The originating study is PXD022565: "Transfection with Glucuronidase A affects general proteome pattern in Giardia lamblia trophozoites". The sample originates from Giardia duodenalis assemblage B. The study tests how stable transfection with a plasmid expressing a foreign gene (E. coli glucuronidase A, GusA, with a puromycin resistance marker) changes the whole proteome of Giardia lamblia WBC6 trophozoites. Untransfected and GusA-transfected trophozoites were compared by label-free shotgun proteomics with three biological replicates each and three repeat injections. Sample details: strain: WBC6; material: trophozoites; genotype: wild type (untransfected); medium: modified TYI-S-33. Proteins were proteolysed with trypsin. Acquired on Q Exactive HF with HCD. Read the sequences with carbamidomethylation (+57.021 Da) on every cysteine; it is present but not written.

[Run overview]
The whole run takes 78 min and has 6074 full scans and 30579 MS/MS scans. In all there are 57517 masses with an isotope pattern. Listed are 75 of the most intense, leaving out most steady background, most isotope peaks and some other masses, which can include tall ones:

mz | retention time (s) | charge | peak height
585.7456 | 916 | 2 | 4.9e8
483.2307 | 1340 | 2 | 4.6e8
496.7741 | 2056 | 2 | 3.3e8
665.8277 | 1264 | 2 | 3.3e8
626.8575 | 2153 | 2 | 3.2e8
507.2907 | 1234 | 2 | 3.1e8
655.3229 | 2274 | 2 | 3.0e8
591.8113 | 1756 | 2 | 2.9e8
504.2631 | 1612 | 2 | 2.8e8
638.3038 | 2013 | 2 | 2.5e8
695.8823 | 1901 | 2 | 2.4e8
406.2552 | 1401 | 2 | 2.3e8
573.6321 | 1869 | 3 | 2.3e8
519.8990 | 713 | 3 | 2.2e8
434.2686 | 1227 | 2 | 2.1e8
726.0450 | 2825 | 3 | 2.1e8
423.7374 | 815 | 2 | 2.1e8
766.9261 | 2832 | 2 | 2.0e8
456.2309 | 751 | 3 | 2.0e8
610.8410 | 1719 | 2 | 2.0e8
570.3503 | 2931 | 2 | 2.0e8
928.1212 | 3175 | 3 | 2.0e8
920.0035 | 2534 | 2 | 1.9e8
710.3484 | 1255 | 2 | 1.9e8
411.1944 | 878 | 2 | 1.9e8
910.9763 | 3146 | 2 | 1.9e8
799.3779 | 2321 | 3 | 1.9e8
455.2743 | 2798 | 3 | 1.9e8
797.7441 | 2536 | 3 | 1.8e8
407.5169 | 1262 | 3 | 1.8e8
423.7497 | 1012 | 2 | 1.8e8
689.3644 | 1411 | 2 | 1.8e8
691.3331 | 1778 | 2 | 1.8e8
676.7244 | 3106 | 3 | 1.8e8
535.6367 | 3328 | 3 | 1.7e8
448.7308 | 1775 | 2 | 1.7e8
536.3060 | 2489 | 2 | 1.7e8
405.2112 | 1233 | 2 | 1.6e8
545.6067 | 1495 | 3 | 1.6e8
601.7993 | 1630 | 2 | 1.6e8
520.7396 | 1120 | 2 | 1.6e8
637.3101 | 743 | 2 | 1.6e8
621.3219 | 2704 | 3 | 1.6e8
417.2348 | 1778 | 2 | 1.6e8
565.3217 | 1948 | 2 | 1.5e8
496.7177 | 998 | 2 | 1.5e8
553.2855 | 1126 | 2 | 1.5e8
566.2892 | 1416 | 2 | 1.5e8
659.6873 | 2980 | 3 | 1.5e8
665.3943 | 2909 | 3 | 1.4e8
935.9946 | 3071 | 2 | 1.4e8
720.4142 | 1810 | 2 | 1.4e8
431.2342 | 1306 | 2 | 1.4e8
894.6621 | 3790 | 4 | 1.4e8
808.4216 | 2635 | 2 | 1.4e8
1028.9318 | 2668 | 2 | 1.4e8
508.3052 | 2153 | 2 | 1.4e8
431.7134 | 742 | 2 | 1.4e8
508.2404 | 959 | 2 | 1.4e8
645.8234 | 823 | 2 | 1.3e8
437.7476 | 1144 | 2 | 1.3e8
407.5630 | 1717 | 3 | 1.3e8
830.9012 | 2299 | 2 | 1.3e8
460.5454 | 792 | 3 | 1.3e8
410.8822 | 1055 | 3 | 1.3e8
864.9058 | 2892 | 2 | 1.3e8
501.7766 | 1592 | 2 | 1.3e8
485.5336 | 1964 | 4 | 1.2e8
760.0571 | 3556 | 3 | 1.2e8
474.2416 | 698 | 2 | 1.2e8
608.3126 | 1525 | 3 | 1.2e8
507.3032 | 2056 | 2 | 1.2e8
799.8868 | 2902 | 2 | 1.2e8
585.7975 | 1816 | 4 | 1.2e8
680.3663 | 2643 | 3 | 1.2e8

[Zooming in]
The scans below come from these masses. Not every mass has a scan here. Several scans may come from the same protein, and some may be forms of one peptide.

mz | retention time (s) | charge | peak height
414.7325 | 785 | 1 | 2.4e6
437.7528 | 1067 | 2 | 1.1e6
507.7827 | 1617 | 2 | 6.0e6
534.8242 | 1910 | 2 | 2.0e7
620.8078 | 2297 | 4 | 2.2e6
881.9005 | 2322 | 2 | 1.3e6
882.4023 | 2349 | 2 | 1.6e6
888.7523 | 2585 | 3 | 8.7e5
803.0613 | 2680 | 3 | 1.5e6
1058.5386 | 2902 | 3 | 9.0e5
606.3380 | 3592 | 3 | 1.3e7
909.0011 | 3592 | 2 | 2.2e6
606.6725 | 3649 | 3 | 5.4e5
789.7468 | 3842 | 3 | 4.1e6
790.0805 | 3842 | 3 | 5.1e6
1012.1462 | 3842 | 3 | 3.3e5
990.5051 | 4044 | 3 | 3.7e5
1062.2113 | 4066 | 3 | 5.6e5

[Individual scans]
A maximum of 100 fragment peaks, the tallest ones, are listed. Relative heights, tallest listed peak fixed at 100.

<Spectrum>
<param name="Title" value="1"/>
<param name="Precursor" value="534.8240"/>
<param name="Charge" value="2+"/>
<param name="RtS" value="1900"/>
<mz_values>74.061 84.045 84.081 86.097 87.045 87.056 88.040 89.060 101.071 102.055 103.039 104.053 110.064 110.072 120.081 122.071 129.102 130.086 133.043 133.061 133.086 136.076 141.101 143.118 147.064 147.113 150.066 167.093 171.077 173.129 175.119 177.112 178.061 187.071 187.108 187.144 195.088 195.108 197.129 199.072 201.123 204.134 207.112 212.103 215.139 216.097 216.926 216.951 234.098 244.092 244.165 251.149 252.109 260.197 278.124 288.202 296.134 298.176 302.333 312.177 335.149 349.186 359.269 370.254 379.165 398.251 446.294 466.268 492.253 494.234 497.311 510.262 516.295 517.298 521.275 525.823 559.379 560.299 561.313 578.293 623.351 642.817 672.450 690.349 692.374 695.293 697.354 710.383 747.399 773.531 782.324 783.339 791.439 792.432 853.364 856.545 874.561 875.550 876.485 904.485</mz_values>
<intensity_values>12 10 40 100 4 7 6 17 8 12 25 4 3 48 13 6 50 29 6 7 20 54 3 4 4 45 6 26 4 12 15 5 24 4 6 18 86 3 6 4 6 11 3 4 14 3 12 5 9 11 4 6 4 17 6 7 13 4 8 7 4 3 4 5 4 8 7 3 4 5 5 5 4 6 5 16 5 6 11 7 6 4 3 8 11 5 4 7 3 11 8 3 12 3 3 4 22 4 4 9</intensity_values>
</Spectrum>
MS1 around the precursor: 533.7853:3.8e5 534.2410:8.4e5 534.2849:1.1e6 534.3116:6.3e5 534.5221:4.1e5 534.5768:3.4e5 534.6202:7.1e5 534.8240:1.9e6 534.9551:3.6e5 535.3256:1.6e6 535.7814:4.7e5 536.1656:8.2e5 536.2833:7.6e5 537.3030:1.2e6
Possible peptides:
  GHTTLLSVIK 99%
Labelled peaks: 74.061 imm. T; 84.081 imm. K-17; 86.097 imm. L/I; 110.072 imm. H; 129.102 y1-18; 130.086 y1-17; 147.113 y1; 167.093 a2; 173.129 int LS-28; 187.108 int SV; 187.144 int TL-28; 195.088 b2; 197.129 int TL-18; 201.123 int LS; 215.139 int TL; 260.197 y2; 278.124 b3-18; 296.134 b3; 312.177 b6(2+); 359.269 y3; 446.294 y4; 492.253 b5-18; 497.311 y9-18(2+); 510.262 b5; 525.823 p-18(2+); 559.379 y5; 623.351 b6; 692.374 b7-18; 710.383 b7; 791.439 b8-18; 856.545 y8-18; 874.561 y8

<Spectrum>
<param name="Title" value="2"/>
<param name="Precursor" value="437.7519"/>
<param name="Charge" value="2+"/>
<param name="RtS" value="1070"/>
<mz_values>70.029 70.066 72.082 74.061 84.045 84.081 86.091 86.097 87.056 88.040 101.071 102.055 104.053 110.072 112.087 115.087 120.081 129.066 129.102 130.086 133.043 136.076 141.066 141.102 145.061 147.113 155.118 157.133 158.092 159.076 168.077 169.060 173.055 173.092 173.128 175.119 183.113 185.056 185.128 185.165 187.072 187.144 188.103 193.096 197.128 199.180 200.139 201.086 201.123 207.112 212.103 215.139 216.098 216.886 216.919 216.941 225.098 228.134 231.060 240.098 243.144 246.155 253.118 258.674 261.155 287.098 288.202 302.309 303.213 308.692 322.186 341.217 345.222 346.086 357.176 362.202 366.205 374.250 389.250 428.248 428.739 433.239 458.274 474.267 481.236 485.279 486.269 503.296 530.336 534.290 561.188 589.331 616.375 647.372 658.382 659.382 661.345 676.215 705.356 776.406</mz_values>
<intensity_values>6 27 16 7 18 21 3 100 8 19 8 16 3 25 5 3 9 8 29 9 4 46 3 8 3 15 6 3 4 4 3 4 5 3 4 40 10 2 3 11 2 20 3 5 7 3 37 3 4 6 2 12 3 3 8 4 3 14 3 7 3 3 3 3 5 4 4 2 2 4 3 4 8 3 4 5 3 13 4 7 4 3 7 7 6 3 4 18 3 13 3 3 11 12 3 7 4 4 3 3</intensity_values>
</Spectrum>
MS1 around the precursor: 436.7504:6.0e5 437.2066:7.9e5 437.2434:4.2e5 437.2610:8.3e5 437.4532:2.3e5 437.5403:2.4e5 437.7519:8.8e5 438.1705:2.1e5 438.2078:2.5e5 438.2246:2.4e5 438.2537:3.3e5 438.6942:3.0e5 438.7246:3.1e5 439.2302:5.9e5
Possible peptides:
  NLITATNK 99%
From: Intraflagellar transport protein component IFT74/72 / Chromosome segregation protein SMC (QR46_2403, A0A132NU41)
Labelled peaks: 74.061 imm. T; 84.081 imm. K-17; 86.097 imm. L/I; 87.056 a1; 129.102 y1-18; 130.086 y1-17; 147.113 y1; 200.139 a2; 228.134 b2; 243.144 y2-18; 261.155 y2; 341.217 b3; 362.202 y3; 433.239 y4; 534.290 y5; 647.372 y6

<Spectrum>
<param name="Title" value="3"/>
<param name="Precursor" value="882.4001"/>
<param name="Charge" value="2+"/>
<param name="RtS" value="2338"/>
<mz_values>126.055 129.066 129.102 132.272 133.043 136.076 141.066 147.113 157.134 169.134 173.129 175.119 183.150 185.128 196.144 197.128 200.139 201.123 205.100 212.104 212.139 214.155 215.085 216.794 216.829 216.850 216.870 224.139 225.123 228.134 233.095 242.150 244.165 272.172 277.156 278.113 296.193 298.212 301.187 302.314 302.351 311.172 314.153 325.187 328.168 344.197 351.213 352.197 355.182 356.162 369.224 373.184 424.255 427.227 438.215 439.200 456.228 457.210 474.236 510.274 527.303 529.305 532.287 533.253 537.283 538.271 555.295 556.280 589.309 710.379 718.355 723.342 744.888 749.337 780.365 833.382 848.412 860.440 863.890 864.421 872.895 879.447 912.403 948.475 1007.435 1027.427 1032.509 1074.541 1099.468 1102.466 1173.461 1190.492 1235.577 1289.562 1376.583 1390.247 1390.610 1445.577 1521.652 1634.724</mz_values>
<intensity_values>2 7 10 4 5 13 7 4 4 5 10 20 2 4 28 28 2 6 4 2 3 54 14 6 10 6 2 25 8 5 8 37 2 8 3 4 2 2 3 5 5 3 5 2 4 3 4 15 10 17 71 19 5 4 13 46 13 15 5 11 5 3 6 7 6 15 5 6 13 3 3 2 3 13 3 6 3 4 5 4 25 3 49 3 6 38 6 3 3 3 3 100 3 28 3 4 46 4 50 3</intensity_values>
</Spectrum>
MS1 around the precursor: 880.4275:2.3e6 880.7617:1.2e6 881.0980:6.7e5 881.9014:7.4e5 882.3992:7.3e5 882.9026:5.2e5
Possible peptides:
  QLMTVYDYCGYPPR at M+1 99%
Labelled peaks: 133.043 imm. C(cam); 136.076 imm. Y; 173.129 int TV-28; 175.119 y1; 201.123 int TV; 205.100 int MT-28; 214.155 a2; 215.085 int MT-18; 224.139 b2-18; 225.123 b2-17; 233.095 int MT; 242.150 b2; 272.172 y2; 351.213 y3-18; 352.197 y3-17; 355.182 b3-18; 356.162 b3-17; 369.224 y3; 456.228 b4-18; 457.210 b4-17; 474.236 b4; 532.287 y4; 555.295 b5-18; 556.280 b5-17; 589.309 y5; 718.355 b6-18; 749.337 y6; 833.382 b7-18; 872.895 p-18(2+); 912.403 y7; 1027.427 y8; 1173.461 y9-17; 1190.492 y9; 1289.562 y10; 1390.610 y11; 1521.652 y12; 1634.724 y13

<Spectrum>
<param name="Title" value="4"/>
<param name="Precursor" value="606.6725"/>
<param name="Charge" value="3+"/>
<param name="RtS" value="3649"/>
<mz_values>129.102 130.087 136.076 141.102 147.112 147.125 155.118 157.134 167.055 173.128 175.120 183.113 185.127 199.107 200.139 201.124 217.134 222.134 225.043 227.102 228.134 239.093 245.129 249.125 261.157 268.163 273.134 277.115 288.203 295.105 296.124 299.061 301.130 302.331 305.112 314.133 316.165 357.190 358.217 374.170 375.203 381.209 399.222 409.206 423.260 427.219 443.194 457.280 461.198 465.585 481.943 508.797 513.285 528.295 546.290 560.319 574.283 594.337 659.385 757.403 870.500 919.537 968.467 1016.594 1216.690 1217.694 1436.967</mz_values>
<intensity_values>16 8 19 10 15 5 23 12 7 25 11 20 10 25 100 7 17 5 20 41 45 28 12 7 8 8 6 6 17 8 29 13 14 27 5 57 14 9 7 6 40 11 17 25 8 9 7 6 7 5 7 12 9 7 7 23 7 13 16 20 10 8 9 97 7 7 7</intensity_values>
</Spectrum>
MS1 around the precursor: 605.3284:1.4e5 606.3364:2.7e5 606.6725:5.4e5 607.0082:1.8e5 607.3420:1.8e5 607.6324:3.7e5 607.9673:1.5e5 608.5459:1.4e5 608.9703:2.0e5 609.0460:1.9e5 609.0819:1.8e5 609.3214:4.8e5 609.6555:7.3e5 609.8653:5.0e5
Possible peptides:
  NLFPESIPFLVHYLK at M+1 99%
Labelled peaks: 129.102 y1-18; 130.087 y1-17; 136.076 imm. Y; 147.112 y1; 200.139 a2; 228.134 b2; 296.124 int PES-18; 314.133 int PES; 357.190 b3-18; 374.170 int FPE; 375.203 b3; 423.260 y3; 427.219 int PESI; 457.280 int PFLV; 508.797 y8(2+); 513.285 int LVHY; 560.319 y4; 594.337 int PFLVH; 659.385 y5; 757.403 int PFLVHY; 919.537 y7; 1016.594 y8; 1216.690 y10; 1217.694 y10 M+1

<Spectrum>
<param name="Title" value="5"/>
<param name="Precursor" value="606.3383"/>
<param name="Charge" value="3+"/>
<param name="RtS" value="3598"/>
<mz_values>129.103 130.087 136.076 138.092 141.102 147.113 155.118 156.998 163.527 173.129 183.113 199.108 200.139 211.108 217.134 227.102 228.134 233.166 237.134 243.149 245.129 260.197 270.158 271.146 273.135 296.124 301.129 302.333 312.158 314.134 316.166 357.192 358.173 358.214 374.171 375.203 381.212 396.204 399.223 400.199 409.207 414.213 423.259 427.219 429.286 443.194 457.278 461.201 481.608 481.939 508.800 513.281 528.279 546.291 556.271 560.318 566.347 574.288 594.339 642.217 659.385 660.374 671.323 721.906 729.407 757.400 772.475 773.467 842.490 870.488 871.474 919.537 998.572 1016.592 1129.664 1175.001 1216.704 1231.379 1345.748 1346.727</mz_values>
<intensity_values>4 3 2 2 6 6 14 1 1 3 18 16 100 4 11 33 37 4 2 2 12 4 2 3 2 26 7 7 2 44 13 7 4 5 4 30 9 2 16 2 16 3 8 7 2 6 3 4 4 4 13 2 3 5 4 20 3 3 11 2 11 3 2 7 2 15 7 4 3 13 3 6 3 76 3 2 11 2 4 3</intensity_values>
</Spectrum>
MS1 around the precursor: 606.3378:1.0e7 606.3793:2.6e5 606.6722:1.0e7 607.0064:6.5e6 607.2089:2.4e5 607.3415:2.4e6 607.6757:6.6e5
Possible peptides:
  NLFPESIPFLVHYLK 99%
Labelled peaks: 129.103 y1-18; 130.087 y1-17; 136.076 imm. Y; 147.113 y1; 199.108 int PE-28; 200.139 a2; 211.108 b2-17; 217.134 int FP-28; 227.102 int PE; 228.134 b2; 237.134 int VH; 245.129 int FP; 260.197 y2; 273.135 int HY-28; 296.124 int PES-18; 301.129 int HY; 314.134 int PES; 357.192 b3-18; 358.173 b3-17; 358.214 int LFP; 374.171 int FPE; 375.203 b3; 400.199 int VHY; 414.213 int HYL; 423.259 y3; 427.219 int PESI; 457.278 int PFLV; 461.201 int FPES; 481.608 y12(3+); 481.939 y12(3+) M+1; 508.800 y8(2+); 513.281 int LVHY; 560.318 y4; 594.339 int PFLVH; 659.385 y5; 721.906 y12(2+); 757.400 int PFLVHY; 772.475 y6; 919.537 y7; 1016.592 y8; 1129.664 y9; 1216.704 y10; 1345.748 y11

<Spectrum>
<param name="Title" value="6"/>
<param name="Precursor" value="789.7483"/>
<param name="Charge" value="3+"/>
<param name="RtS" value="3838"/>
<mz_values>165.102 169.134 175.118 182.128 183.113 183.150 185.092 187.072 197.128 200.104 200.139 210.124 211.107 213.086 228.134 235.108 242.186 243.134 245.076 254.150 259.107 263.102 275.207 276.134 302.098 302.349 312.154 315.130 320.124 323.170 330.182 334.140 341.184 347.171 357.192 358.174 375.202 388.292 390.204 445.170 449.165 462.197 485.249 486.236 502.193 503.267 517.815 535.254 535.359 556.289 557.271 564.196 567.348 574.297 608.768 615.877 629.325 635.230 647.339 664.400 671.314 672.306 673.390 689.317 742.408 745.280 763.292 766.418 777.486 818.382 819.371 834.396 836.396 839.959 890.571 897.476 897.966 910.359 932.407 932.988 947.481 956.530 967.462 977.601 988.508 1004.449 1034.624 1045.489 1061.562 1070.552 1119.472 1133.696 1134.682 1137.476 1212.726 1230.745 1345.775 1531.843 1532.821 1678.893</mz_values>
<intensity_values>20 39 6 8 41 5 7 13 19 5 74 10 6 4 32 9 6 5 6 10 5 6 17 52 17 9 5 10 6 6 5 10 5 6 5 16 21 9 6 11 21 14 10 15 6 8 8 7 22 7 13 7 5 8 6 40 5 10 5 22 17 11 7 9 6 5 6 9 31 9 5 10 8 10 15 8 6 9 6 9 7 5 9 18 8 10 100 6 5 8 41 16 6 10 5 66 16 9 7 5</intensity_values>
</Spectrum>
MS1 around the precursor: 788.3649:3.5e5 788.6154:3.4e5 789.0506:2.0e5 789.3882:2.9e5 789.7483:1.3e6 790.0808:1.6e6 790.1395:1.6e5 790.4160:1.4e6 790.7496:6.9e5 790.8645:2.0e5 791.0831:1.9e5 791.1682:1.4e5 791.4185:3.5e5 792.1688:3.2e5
Possible peptides:
  QVFQADFGEDPVGSIIEFLKK 99%
Labelled peaks: 169.134 int PV-28; 185.092 int DP-28; 187.072 int AD; 197.128 int PV; 200.104 int QA; 200.139 a2; 210.124 b2-18; 211.107 b2-17; 213.086 int DP; 228.134 b2; 235.108 int DF-28; 242.186 int LK; 243.134 int IE; 245.076 int ED; 254.150 int PVG; 263.102 int DF; 275.207 y2; 276.134 int FQ; 302.098 int GED; 312.154 int DPV; 315.130 int QAD; 320.124 int DFG; 334.140 int ADF; 341.184 int PVGS; 347.171 int FQA; 357.192 b3-18; 358.174 b3-17; 375.202 b3; 388.292 y3; 390.204 int IEF; 449.165 int DFGE; 462.197 int FQAD; 485.249 b4-18; 486.236 b4-17; 503.267 b4; 517.815 y9(2+); 535.359 y4; 556.289 b5-18; 557.271 b5-17; 567.348 y10(2+); 574.297 b5; 615.877 y11(2+); 664.400 y5; 671.314 b6-18; 672.306 b6-17; 673.390 y12(2+); 689.317 b6; 766.418 y14(2+); 777.486 y6; 818.382 b7-18; 819.371 b7-17; 836.396 b7; 839.959 y15(2+); 890.571 y7; 897.476 y16(2+); 932.988 y17(2+); 977.601 y8; 988.508 y18-17(2+); 1004.449 b9-18; 1034.624 y9; 1070.552 y19(2+); 1119.472 b10-18; 1133.696 y10; 1137.476 b10; 1212.726 y11-18; 1230.745 y11; 1345.775 y12; 1531.843 y14; 1678.893 y15

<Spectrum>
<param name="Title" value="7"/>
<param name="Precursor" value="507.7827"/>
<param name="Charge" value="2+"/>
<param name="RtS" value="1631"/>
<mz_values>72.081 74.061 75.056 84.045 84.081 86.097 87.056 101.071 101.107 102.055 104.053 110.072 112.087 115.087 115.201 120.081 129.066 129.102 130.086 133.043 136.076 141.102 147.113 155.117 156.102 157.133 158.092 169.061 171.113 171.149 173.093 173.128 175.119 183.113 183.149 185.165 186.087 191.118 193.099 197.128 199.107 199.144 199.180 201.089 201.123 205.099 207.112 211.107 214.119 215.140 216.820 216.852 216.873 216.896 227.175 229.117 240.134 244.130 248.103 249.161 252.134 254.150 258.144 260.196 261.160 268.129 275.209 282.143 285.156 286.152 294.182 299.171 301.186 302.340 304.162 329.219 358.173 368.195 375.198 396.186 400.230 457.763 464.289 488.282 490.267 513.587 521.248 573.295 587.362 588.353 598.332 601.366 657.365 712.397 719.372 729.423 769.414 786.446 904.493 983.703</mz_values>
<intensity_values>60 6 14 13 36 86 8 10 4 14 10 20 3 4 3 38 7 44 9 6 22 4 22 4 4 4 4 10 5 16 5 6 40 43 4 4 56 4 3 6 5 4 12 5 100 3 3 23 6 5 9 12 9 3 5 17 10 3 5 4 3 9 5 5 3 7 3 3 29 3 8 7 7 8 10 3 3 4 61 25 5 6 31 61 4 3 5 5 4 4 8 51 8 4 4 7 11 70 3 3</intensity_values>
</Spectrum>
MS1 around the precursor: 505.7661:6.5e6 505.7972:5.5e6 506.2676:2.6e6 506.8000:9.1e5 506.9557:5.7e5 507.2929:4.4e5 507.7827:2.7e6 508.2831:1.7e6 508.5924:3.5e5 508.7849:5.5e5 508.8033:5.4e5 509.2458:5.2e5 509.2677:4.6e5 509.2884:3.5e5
Possible peptides:
  EVGQLLAER 99%
Labelled peaks: 72.081 imm. V; 84.045 imm. E-18; 86.097 imm. L/I; 101.071 imm. Q; 102.055 a1; 112.087 imm. R-17; 158.092 y1-17; 175.119 y1; 186.087 int GQ; 199.180 int LL-28; 201.123 a2; 211.107 b2-18; 227.175 int LL; 229.117 b2; 258.144 a3; 268.129 b3-18; 285.156 int VGQ; 286.152 y2-18; 299.171 int GQL; 301.186 y5(2+); 304.162 y2; 358.173 y3-17; 375.198 y3; 396.186 b4-18; 488.282 y4; 601.366 y5; 712.397 y6-17; 729.423 y6; 769.414 y7-17; 786.446 y7

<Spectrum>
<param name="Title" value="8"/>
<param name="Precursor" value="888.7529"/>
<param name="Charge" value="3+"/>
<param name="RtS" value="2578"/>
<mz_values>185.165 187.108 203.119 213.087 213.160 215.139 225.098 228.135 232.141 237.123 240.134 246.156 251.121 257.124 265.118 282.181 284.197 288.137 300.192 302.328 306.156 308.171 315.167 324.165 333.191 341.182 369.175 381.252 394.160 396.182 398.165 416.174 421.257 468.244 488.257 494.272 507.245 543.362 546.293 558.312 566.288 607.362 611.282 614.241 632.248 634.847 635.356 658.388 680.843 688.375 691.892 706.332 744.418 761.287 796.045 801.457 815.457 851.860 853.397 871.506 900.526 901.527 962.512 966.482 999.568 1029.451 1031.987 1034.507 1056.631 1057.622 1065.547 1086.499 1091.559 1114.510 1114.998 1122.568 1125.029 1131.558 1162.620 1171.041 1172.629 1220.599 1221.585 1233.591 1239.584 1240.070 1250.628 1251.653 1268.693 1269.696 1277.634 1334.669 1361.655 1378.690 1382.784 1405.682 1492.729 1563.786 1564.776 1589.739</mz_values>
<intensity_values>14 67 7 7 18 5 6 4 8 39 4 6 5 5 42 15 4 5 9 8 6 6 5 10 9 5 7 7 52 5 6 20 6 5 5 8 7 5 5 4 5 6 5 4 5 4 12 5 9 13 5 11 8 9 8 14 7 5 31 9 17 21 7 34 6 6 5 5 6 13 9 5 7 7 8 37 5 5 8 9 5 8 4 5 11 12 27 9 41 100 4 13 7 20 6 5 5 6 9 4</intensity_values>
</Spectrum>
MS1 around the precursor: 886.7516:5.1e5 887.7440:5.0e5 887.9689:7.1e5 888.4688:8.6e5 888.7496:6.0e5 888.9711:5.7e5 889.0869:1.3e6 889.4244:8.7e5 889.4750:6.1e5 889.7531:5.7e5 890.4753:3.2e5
Possible peptides:
  FMHSEEKPDTELEEFAHLGIHPA 99%
Labelled peaks: 187.108 y2; 251.121 a2; 284.197 int LGI; 306.156 y3-18; 308.171 int HLG; 324.165 y3; 341.182 int KPD; 398.165 b3-18; 416.174 b3; 421.257 int HLGI; 494.272 y5; 546.293 y10(2+); 607.362 y6; 614.241 b5-18; 632.248 b5; 744.418 y7; 761.287 b6; 796.045 y21(3+); 815.457 y8; 851.860 b14(2+); 962.512 y9; 1029.451 b17(2+); 1091.559 y10; 1114.510 b19(2+); 1125.029 y20(2+); 1171.041 b20(2+); 1220.599 y11; 1239.584 b21(2+); 1563.786 y14; 1564.776 y14 M+1

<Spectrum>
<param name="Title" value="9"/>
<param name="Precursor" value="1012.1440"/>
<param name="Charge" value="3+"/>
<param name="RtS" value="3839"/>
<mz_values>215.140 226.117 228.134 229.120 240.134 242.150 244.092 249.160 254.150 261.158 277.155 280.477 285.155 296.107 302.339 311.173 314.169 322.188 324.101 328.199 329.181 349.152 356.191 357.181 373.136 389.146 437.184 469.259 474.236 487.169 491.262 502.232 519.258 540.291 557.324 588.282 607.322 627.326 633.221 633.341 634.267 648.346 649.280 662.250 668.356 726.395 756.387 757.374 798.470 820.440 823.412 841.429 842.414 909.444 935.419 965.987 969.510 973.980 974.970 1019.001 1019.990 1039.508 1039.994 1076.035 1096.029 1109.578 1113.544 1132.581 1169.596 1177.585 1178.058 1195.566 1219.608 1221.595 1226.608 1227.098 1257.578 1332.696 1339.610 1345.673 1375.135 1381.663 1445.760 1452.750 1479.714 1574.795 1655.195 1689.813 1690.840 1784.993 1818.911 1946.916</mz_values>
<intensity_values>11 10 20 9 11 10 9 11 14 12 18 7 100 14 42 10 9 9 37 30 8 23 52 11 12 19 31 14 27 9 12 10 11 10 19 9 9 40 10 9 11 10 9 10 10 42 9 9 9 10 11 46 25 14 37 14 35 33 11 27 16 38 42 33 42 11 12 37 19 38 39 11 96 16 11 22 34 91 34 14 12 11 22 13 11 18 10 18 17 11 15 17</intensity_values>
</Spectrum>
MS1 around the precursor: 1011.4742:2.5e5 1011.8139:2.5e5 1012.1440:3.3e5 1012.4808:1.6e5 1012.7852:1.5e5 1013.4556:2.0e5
Possible peptides:
  GLNAYCYLMEQDEIISYKDVSAFFR at M+2 98%
Labelled peaks: 228.134 int LN; 244.092 int QD; 249.160 int YL-28; 277.155 int YL; 285.155 b3; 296.107 int YC-28; 314.169 y5(2+); 322.188 y2; 324.101 int YC; 328.199 a4; 349.152 int NAY; 356.191 b4; 373.136 int EQD; 437.184 int CYL; 469.259 y3; 491.262 a5; 502.232 b5-17; 519.258 b5; 540.291 y4; 627.326 y5; 662.250 b6-17; 726.395 y6; 823.412 y7-18; 841.429 y7; 909.444 y15(2+); 969.510 y8; 973.980 y16(2+); 1039.508 y17(2+); 1096.029 y18(2+); 1132.581 y9; 1177.585 y19(2+); 1219.608 y10; 1257.578 y20(2+); 1332.696 y11; 1445.760 y12; 1479.714 y24-17(2+); 1574.795 y13; 1946.916 y16

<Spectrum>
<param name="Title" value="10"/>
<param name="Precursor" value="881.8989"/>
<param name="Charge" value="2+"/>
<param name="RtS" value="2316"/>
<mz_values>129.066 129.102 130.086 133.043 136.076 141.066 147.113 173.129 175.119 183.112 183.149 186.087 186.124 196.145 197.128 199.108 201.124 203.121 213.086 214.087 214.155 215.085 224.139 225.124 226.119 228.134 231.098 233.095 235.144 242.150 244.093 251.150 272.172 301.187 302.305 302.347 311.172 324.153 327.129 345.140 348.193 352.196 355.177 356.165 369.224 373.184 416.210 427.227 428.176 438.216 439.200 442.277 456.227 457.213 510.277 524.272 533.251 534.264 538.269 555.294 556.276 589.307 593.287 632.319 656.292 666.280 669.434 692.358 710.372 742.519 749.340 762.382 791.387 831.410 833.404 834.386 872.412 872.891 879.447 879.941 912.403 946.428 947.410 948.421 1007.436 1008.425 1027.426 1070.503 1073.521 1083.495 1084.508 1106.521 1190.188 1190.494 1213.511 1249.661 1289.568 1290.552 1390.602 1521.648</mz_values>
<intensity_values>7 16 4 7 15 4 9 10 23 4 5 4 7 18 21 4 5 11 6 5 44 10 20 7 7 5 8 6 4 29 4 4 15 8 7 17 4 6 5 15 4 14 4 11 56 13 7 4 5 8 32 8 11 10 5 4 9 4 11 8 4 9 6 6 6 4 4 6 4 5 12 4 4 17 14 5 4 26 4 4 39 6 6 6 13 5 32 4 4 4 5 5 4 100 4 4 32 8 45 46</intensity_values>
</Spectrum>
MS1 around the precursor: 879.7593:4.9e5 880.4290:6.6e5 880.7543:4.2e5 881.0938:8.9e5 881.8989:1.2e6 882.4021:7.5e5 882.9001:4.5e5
Possible peptides:
  QLMTVYDYCGYPPR 99%
Labelled peaks: 133.043 imm. C(cam); 136.076 imm. Y; 173.129 int TV-28; 175.119 y1; 183.112 int TV-18; 201.124 int TV; 214.155 a2; 215.085 int MT-18; 224.139 b2-18; 225.124 b2-17; 233.095 int MT; 242.150 b2; 272.172 y2; 352.196 y3-17; 355.177 b3-18; 356.165 b3-17; 369.224 y3; 456.227 b4-18; 457.213 b4-17; 555.294 b5-18; 556.276 b5-17; 589.307 y5; 749.340 y6; 872.891 p-18(2+); 912.403 y7; 1027.426 y8; 1190.494 y9; 1213.511 b10-18; 1289.568 y10; 1390.602 y11; 1521.648 y12

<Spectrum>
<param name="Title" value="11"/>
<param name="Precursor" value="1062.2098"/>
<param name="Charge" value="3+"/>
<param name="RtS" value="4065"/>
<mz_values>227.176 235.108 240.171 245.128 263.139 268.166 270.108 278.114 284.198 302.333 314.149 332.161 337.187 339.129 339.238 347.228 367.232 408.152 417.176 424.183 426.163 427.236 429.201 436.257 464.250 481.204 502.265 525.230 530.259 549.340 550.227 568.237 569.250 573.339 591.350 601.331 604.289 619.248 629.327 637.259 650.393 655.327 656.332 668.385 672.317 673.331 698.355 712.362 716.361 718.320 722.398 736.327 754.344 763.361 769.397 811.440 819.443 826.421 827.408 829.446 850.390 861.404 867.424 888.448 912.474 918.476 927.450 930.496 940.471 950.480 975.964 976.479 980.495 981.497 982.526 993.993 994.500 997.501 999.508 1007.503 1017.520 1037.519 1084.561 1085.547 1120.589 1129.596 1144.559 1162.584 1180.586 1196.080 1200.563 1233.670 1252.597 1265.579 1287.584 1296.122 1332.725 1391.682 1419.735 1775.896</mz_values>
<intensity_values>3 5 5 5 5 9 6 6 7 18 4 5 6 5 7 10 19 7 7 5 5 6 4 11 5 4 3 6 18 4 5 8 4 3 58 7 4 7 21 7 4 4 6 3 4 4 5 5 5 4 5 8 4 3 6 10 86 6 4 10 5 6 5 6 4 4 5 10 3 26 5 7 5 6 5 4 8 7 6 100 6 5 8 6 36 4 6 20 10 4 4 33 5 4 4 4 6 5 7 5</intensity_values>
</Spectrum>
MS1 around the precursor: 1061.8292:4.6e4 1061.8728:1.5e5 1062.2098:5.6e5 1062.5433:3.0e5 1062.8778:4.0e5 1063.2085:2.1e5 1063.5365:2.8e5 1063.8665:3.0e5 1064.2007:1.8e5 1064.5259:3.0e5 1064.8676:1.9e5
Possible peptides:
  DFPGLVSLTSYP(+15.99)NPDGSSVLLGMPMPFSIK at M+2 70%
  DFPGLVSLTSYPNP(+15.99)DGSSVLLGMPMPFSIK at M+2 20%
Positional isomers that this scan does not fully resolve.
Labelled peaks for the leading candidate: 227.176 int LL; 235.108 a2; 245.128 int FP; 268.166 int PGL; 270.108 int PDG; 284.198 int LLG; 332.161 a3; 347.228 y3; 367.232 int PGLV; 417.176 b4; 502.265 a5; 530.259 b5; 573.339 y5-18; 591.350 y5; 601.331 a6; 629.327 b6; 698.355 b7-18; 716.361 b7; 722.398 y6; 811.440 b8-18; 819.443 y7; 829.446 b8; 888.448 y17(2+); 912.474 b9-18; 930.496 b9; 950.480 y8; 999.508 b10-18; 1007.503 y9; 1017.520 b10; 1120.589 y10; 1162.584 b11-18; 1180.586 b11; 1233.670 y11; 1332.725 y12; 1775.896 y17

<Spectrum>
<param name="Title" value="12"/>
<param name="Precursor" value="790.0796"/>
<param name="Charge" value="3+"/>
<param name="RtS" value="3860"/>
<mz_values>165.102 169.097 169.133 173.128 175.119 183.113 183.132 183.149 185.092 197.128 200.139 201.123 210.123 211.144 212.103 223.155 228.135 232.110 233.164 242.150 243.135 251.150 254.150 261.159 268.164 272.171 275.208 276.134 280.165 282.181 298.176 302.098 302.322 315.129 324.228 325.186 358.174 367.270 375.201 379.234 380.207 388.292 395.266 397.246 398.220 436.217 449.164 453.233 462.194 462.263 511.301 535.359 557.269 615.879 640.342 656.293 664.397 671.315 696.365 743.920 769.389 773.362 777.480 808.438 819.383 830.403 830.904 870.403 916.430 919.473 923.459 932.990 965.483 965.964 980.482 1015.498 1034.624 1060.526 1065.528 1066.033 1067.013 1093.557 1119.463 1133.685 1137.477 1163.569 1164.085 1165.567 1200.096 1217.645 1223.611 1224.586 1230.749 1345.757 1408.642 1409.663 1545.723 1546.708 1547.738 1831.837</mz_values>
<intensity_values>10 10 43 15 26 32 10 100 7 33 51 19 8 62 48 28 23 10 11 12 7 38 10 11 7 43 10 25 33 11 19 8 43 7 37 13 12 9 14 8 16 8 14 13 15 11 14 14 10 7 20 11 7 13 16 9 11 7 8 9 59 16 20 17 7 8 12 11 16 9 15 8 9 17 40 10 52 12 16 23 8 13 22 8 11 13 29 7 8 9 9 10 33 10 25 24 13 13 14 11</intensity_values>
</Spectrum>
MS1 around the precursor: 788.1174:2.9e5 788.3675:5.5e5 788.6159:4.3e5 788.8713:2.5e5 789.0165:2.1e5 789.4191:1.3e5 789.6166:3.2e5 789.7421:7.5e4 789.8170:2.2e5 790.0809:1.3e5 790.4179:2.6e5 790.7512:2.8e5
Possible peptides:
  QVFQADFGEDPVGSIIEFLKK at M+1 99%
Labelled peaks: 200.139 a2; 210.123 b2-18; 228.135 b2; 275.208 y2; 358.174 b3-17; 375.201 b3; 388.292 y3; 535.359 y4; 557.269 b5-17; 615.879 y11(2+); 664.397 y5; 671.315 b6-18; 777.480 y6; 819.383 b7-17; 932.990 y17(2+); 1034.624 y9; 1119.463 b10-18; 1133.685 y10; 1137.477 b10; 1230.749 y11; 1345.757 y12

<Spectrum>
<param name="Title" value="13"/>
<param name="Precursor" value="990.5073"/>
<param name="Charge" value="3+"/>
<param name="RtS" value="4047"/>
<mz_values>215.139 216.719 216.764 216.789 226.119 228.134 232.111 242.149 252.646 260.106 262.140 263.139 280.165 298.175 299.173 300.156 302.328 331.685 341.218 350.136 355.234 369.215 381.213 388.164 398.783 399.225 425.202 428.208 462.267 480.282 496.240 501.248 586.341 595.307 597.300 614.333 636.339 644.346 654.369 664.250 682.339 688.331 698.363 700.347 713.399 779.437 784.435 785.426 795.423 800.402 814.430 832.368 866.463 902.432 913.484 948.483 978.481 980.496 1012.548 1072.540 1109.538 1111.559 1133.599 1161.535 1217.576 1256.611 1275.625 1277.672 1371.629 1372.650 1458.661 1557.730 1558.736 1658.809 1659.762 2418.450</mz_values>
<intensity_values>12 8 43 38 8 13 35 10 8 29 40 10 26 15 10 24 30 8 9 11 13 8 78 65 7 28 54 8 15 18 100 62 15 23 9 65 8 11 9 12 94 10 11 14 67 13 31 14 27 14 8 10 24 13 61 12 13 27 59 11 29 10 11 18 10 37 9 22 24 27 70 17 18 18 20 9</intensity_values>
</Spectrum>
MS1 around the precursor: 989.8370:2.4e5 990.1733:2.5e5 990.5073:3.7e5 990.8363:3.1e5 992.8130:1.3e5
Possible peptides:
  CVQLLVAEVPSLTVSDFENAISVAYDK at M+2 99%
Labelled peaks: 215.139 int LT; 228.134 int VQ; 232.111 a2; 242.149 int QL; 260.106 b2; 262.140 y2; 280.165 int PSL-18; 298.175 int PSL; 299.173 int NAI; 300.156 int VAE; 341.218 int VQL; 350.136 int SDF; 355.234 int QLL; 388.164 b3; 399.225 int VAEV; 425.202 y3; 496.240 y4; 501.248 b4; 586.341 a5; 595.307 y5; 597.300 b5-17; 614.333 b5; 682.339 y6; 713.399 b6; 784.435 b7; 795.423 y7; 866.463 y8; 913.484 b8; 978.481 y18(2+); 980.496 y9; 1012.548 b9; 1109.538 y10; 1256.611 y11; 1371.629 y12; 1458.661 y13; 1557.730 y14; 1558.736 y14 M+1; 1658.809 y15

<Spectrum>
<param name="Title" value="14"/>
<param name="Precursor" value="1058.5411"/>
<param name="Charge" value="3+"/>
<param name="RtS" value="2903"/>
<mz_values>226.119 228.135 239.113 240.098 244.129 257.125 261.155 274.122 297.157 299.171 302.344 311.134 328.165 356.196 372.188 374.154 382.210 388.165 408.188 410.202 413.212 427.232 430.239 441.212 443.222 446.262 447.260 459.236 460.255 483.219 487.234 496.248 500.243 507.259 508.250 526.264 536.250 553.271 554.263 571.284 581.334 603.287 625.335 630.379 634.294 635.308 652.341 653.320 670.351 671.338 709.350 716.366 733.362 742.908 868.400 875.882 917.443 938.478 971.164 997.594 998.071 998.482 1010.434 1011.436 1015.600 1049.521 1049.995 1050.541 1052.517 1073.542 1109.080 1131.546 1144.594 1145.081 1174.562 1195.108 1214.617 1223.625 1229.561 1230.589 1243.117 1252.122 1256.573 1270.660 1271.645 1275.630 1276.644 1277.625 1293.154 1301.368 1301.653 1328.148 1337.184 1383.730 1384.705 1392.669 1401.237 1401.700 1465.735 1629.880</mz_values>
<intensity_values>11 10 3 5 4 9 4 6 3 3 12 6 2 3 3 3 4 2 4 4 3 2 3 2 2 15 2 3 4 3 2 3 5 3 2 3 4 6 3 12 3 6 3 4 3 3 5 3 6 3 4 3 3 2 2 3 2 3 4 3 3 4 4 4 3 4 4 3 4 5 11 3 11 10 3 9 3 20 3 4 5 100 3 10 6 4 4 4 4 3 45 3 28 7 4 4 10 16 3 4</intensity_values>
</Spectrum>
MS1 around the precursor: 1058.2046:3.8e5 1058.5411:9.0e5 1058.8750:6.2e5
Possible peptides:
  GSVQQAVGGTAAMTQVALTARPITNMGMPGTR at M+1 90%
From: Intraflagellar transport protein component IFT74/72 / Chromosome segregation protein SMC (QR46_2403, A0A132NU41)
Labelled peaks: 226.119 b3-18; 228.135 int VQ; 244.129 b3; 257.125 int QQ; 274.122 int AAM; 299.171 int QAV; 372.188 b4; 413.212 y4-17; 427.232 int VQQA; 430.239 y4; 443.222 int SVQQ; 483.219 b5-17; 500.243 b5; 553.271 b6-18; 554.263 b6-17; 571.284 b6; 652.341 b7-18; 653.320 b7-17; 670.351 b7; 709.350 b8-18; 868.400 b10-17; 938.478 b11-18; 1052.517 p-17(3+); 1073.542 y20(2+); 1109.080 y21(2+); 1144.594 y22(2+); 1174.562 y11; 1195.108 y23(2+); 1214.617 y24-18(2+); 1223.625 y24(2+); 1243.117 y25-18(2+); 1252.122 y25(2+); 1293.154 y26-17(2+); 1301.653 y26(2+); 1337.184 y27(2+); 1384.705 y13-17; 1401.237 y28(2+); 1401.700 y13

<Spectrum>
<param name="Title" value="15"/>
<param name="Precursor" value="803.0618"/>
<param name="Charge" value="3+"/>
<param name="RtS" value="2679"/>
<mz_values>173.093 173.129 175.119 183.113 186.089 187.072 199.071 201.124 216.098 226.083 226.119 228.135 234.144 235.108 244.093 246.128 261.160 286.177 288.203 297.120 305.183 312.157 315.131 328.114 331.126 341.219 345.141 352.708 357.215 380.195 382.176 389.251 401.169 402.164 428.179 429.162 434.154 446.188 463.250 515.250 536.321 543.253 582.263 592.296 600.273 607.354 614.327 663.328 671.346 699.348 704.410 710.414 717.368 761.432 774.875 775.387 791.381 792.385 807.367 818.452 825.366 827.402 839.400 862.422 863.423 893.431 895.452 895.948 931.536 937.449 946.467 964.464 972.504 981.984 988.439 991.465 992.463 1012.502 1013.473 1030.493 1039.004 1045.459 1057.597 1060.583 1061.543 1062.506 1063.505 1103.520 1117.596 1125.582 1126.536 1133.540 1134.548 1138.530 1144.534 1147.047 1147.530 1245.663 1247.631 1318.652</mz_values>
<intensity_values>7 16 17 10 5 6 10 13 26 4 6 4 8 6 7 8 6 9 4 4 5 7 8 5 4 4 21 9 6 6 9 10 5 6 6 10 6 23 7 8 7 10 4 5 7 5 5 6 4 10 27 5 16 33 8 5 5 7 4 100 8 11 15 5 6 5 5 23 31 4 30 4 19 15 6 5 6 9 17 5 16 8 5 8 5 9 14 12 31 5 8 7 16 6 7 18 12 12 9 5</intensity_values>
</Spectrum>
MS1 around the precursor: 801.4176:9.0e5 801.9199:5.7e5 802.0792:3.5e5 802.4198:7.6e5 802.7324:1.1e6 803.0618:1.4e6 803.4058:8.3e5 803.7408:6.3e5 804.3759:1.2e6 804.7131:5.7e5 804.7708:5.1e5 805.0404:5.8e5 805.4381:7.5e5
Possible peptides:
  LSENATLEDLRAEATEAESAASK at M+1 99%
From: Intraflagellar transport protein component IFT74/72 / Chromosome segregation protein SMC (QR46_2403, A0A132NU41)
Labelled peaks: 173.129 a2; 183.113 b2-18; 201.124 b2; 234.144 y2; 286.177 int ATL; 297.120 int ENA-18; 305.183 y3; 312.157 b3-18; 315.131 int ENA; 331.126 int SEN; 402.164 int SENA; 463.250 y5; 515.250 b5; 592.296 y6; 663.328 y7; 717.368 y14(2+); 774.875 y15(2+); 792.385 y8; 839.400 y16(2+); 863.423 b16-18(2+); 893.431 y9; 895.948 y17(2+); 937.449 y18-18(2+); 946.467 y18(2+); 964.464 y10; 981.984 y19(2+); 1030.493 y20-17(2+); 1039.004 y20(2+); 1103.520 y21(2+); 1138.530 y22-17(2+); 1147.047 y22(2+); 1147.530 y12-17

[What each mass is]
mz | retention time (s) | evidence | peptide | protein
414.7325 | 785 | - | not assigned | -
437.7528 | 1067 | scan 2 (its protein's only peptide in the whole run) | NLITATNK | Intraflagellar transport protein component IFT74/72 / Chromosome segregation protein SMC (A0A132NU41) (rests on one peptide)
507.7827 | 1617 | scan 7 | EVGQLLAER | -
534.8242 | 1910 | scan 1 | GHTTLLSVIK | -
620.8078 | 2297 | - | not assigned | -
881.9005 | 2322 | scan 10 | QLMTVYDYCGYPPR | -
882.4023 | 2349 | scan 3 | QLMTVYDYCGYPPR at M+1 | -
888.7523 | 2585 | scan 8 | FMHSEEKPDTELEEFAHLGIHPA | -
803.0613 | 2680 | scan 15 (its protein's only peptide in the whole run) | LSENATLEDLRAEATEAESAASK at M+1 | Intraflagellar transport protein component IFT74/72 / Chromosome segregation protein SMC (A0A132NU41) (rests on one peptide)
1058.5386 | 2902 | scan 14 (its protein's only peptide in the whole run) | GSVQQAVGGTAAMTQVALTARPITNMGMPGTR at M+1 | Intraflagellar transport protein component IFT74/72 / Chromosome segregation protein SMC (A0A132NU41) (rests on one peptide)
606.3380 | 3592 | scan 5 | NLFPESIPFLVHYLK | -
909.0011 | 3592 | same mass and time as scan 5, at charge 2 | NLFPESIPFLVHYLK | -
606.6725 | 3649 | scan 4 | NLFPESIPFLVHYLK at M+1 | -
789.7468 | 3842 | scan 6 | QVFQADFGEDPVGSIIEFLKK | -
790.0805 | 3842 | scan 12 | QVFQADFGEDPVGSIIEFLKK at M+1 | -
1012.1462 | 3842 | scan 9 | GLNAYCYLMEQDEIISYKDVSAFFR at M+2 | -
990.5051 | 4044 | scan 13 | CVQLLVAEVPSLTVSDFENAISVAYDK at M+2 | -
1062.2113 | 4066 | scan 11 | DFPGLVSLTSYP(+15.99)NPDGSSVLLGMPMPFSIK at M+2 (site uncertain) | -

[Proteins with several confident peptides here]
- Scans 2, 14 and 15: 3 peptides of Intraflagellar transport protein component IFT74/72 / Chromosome segregation protein SMC (QR46_2403, A0A132NU41). These scans cover residues 22-53, 73-80 and 130-152 of its 569 residues.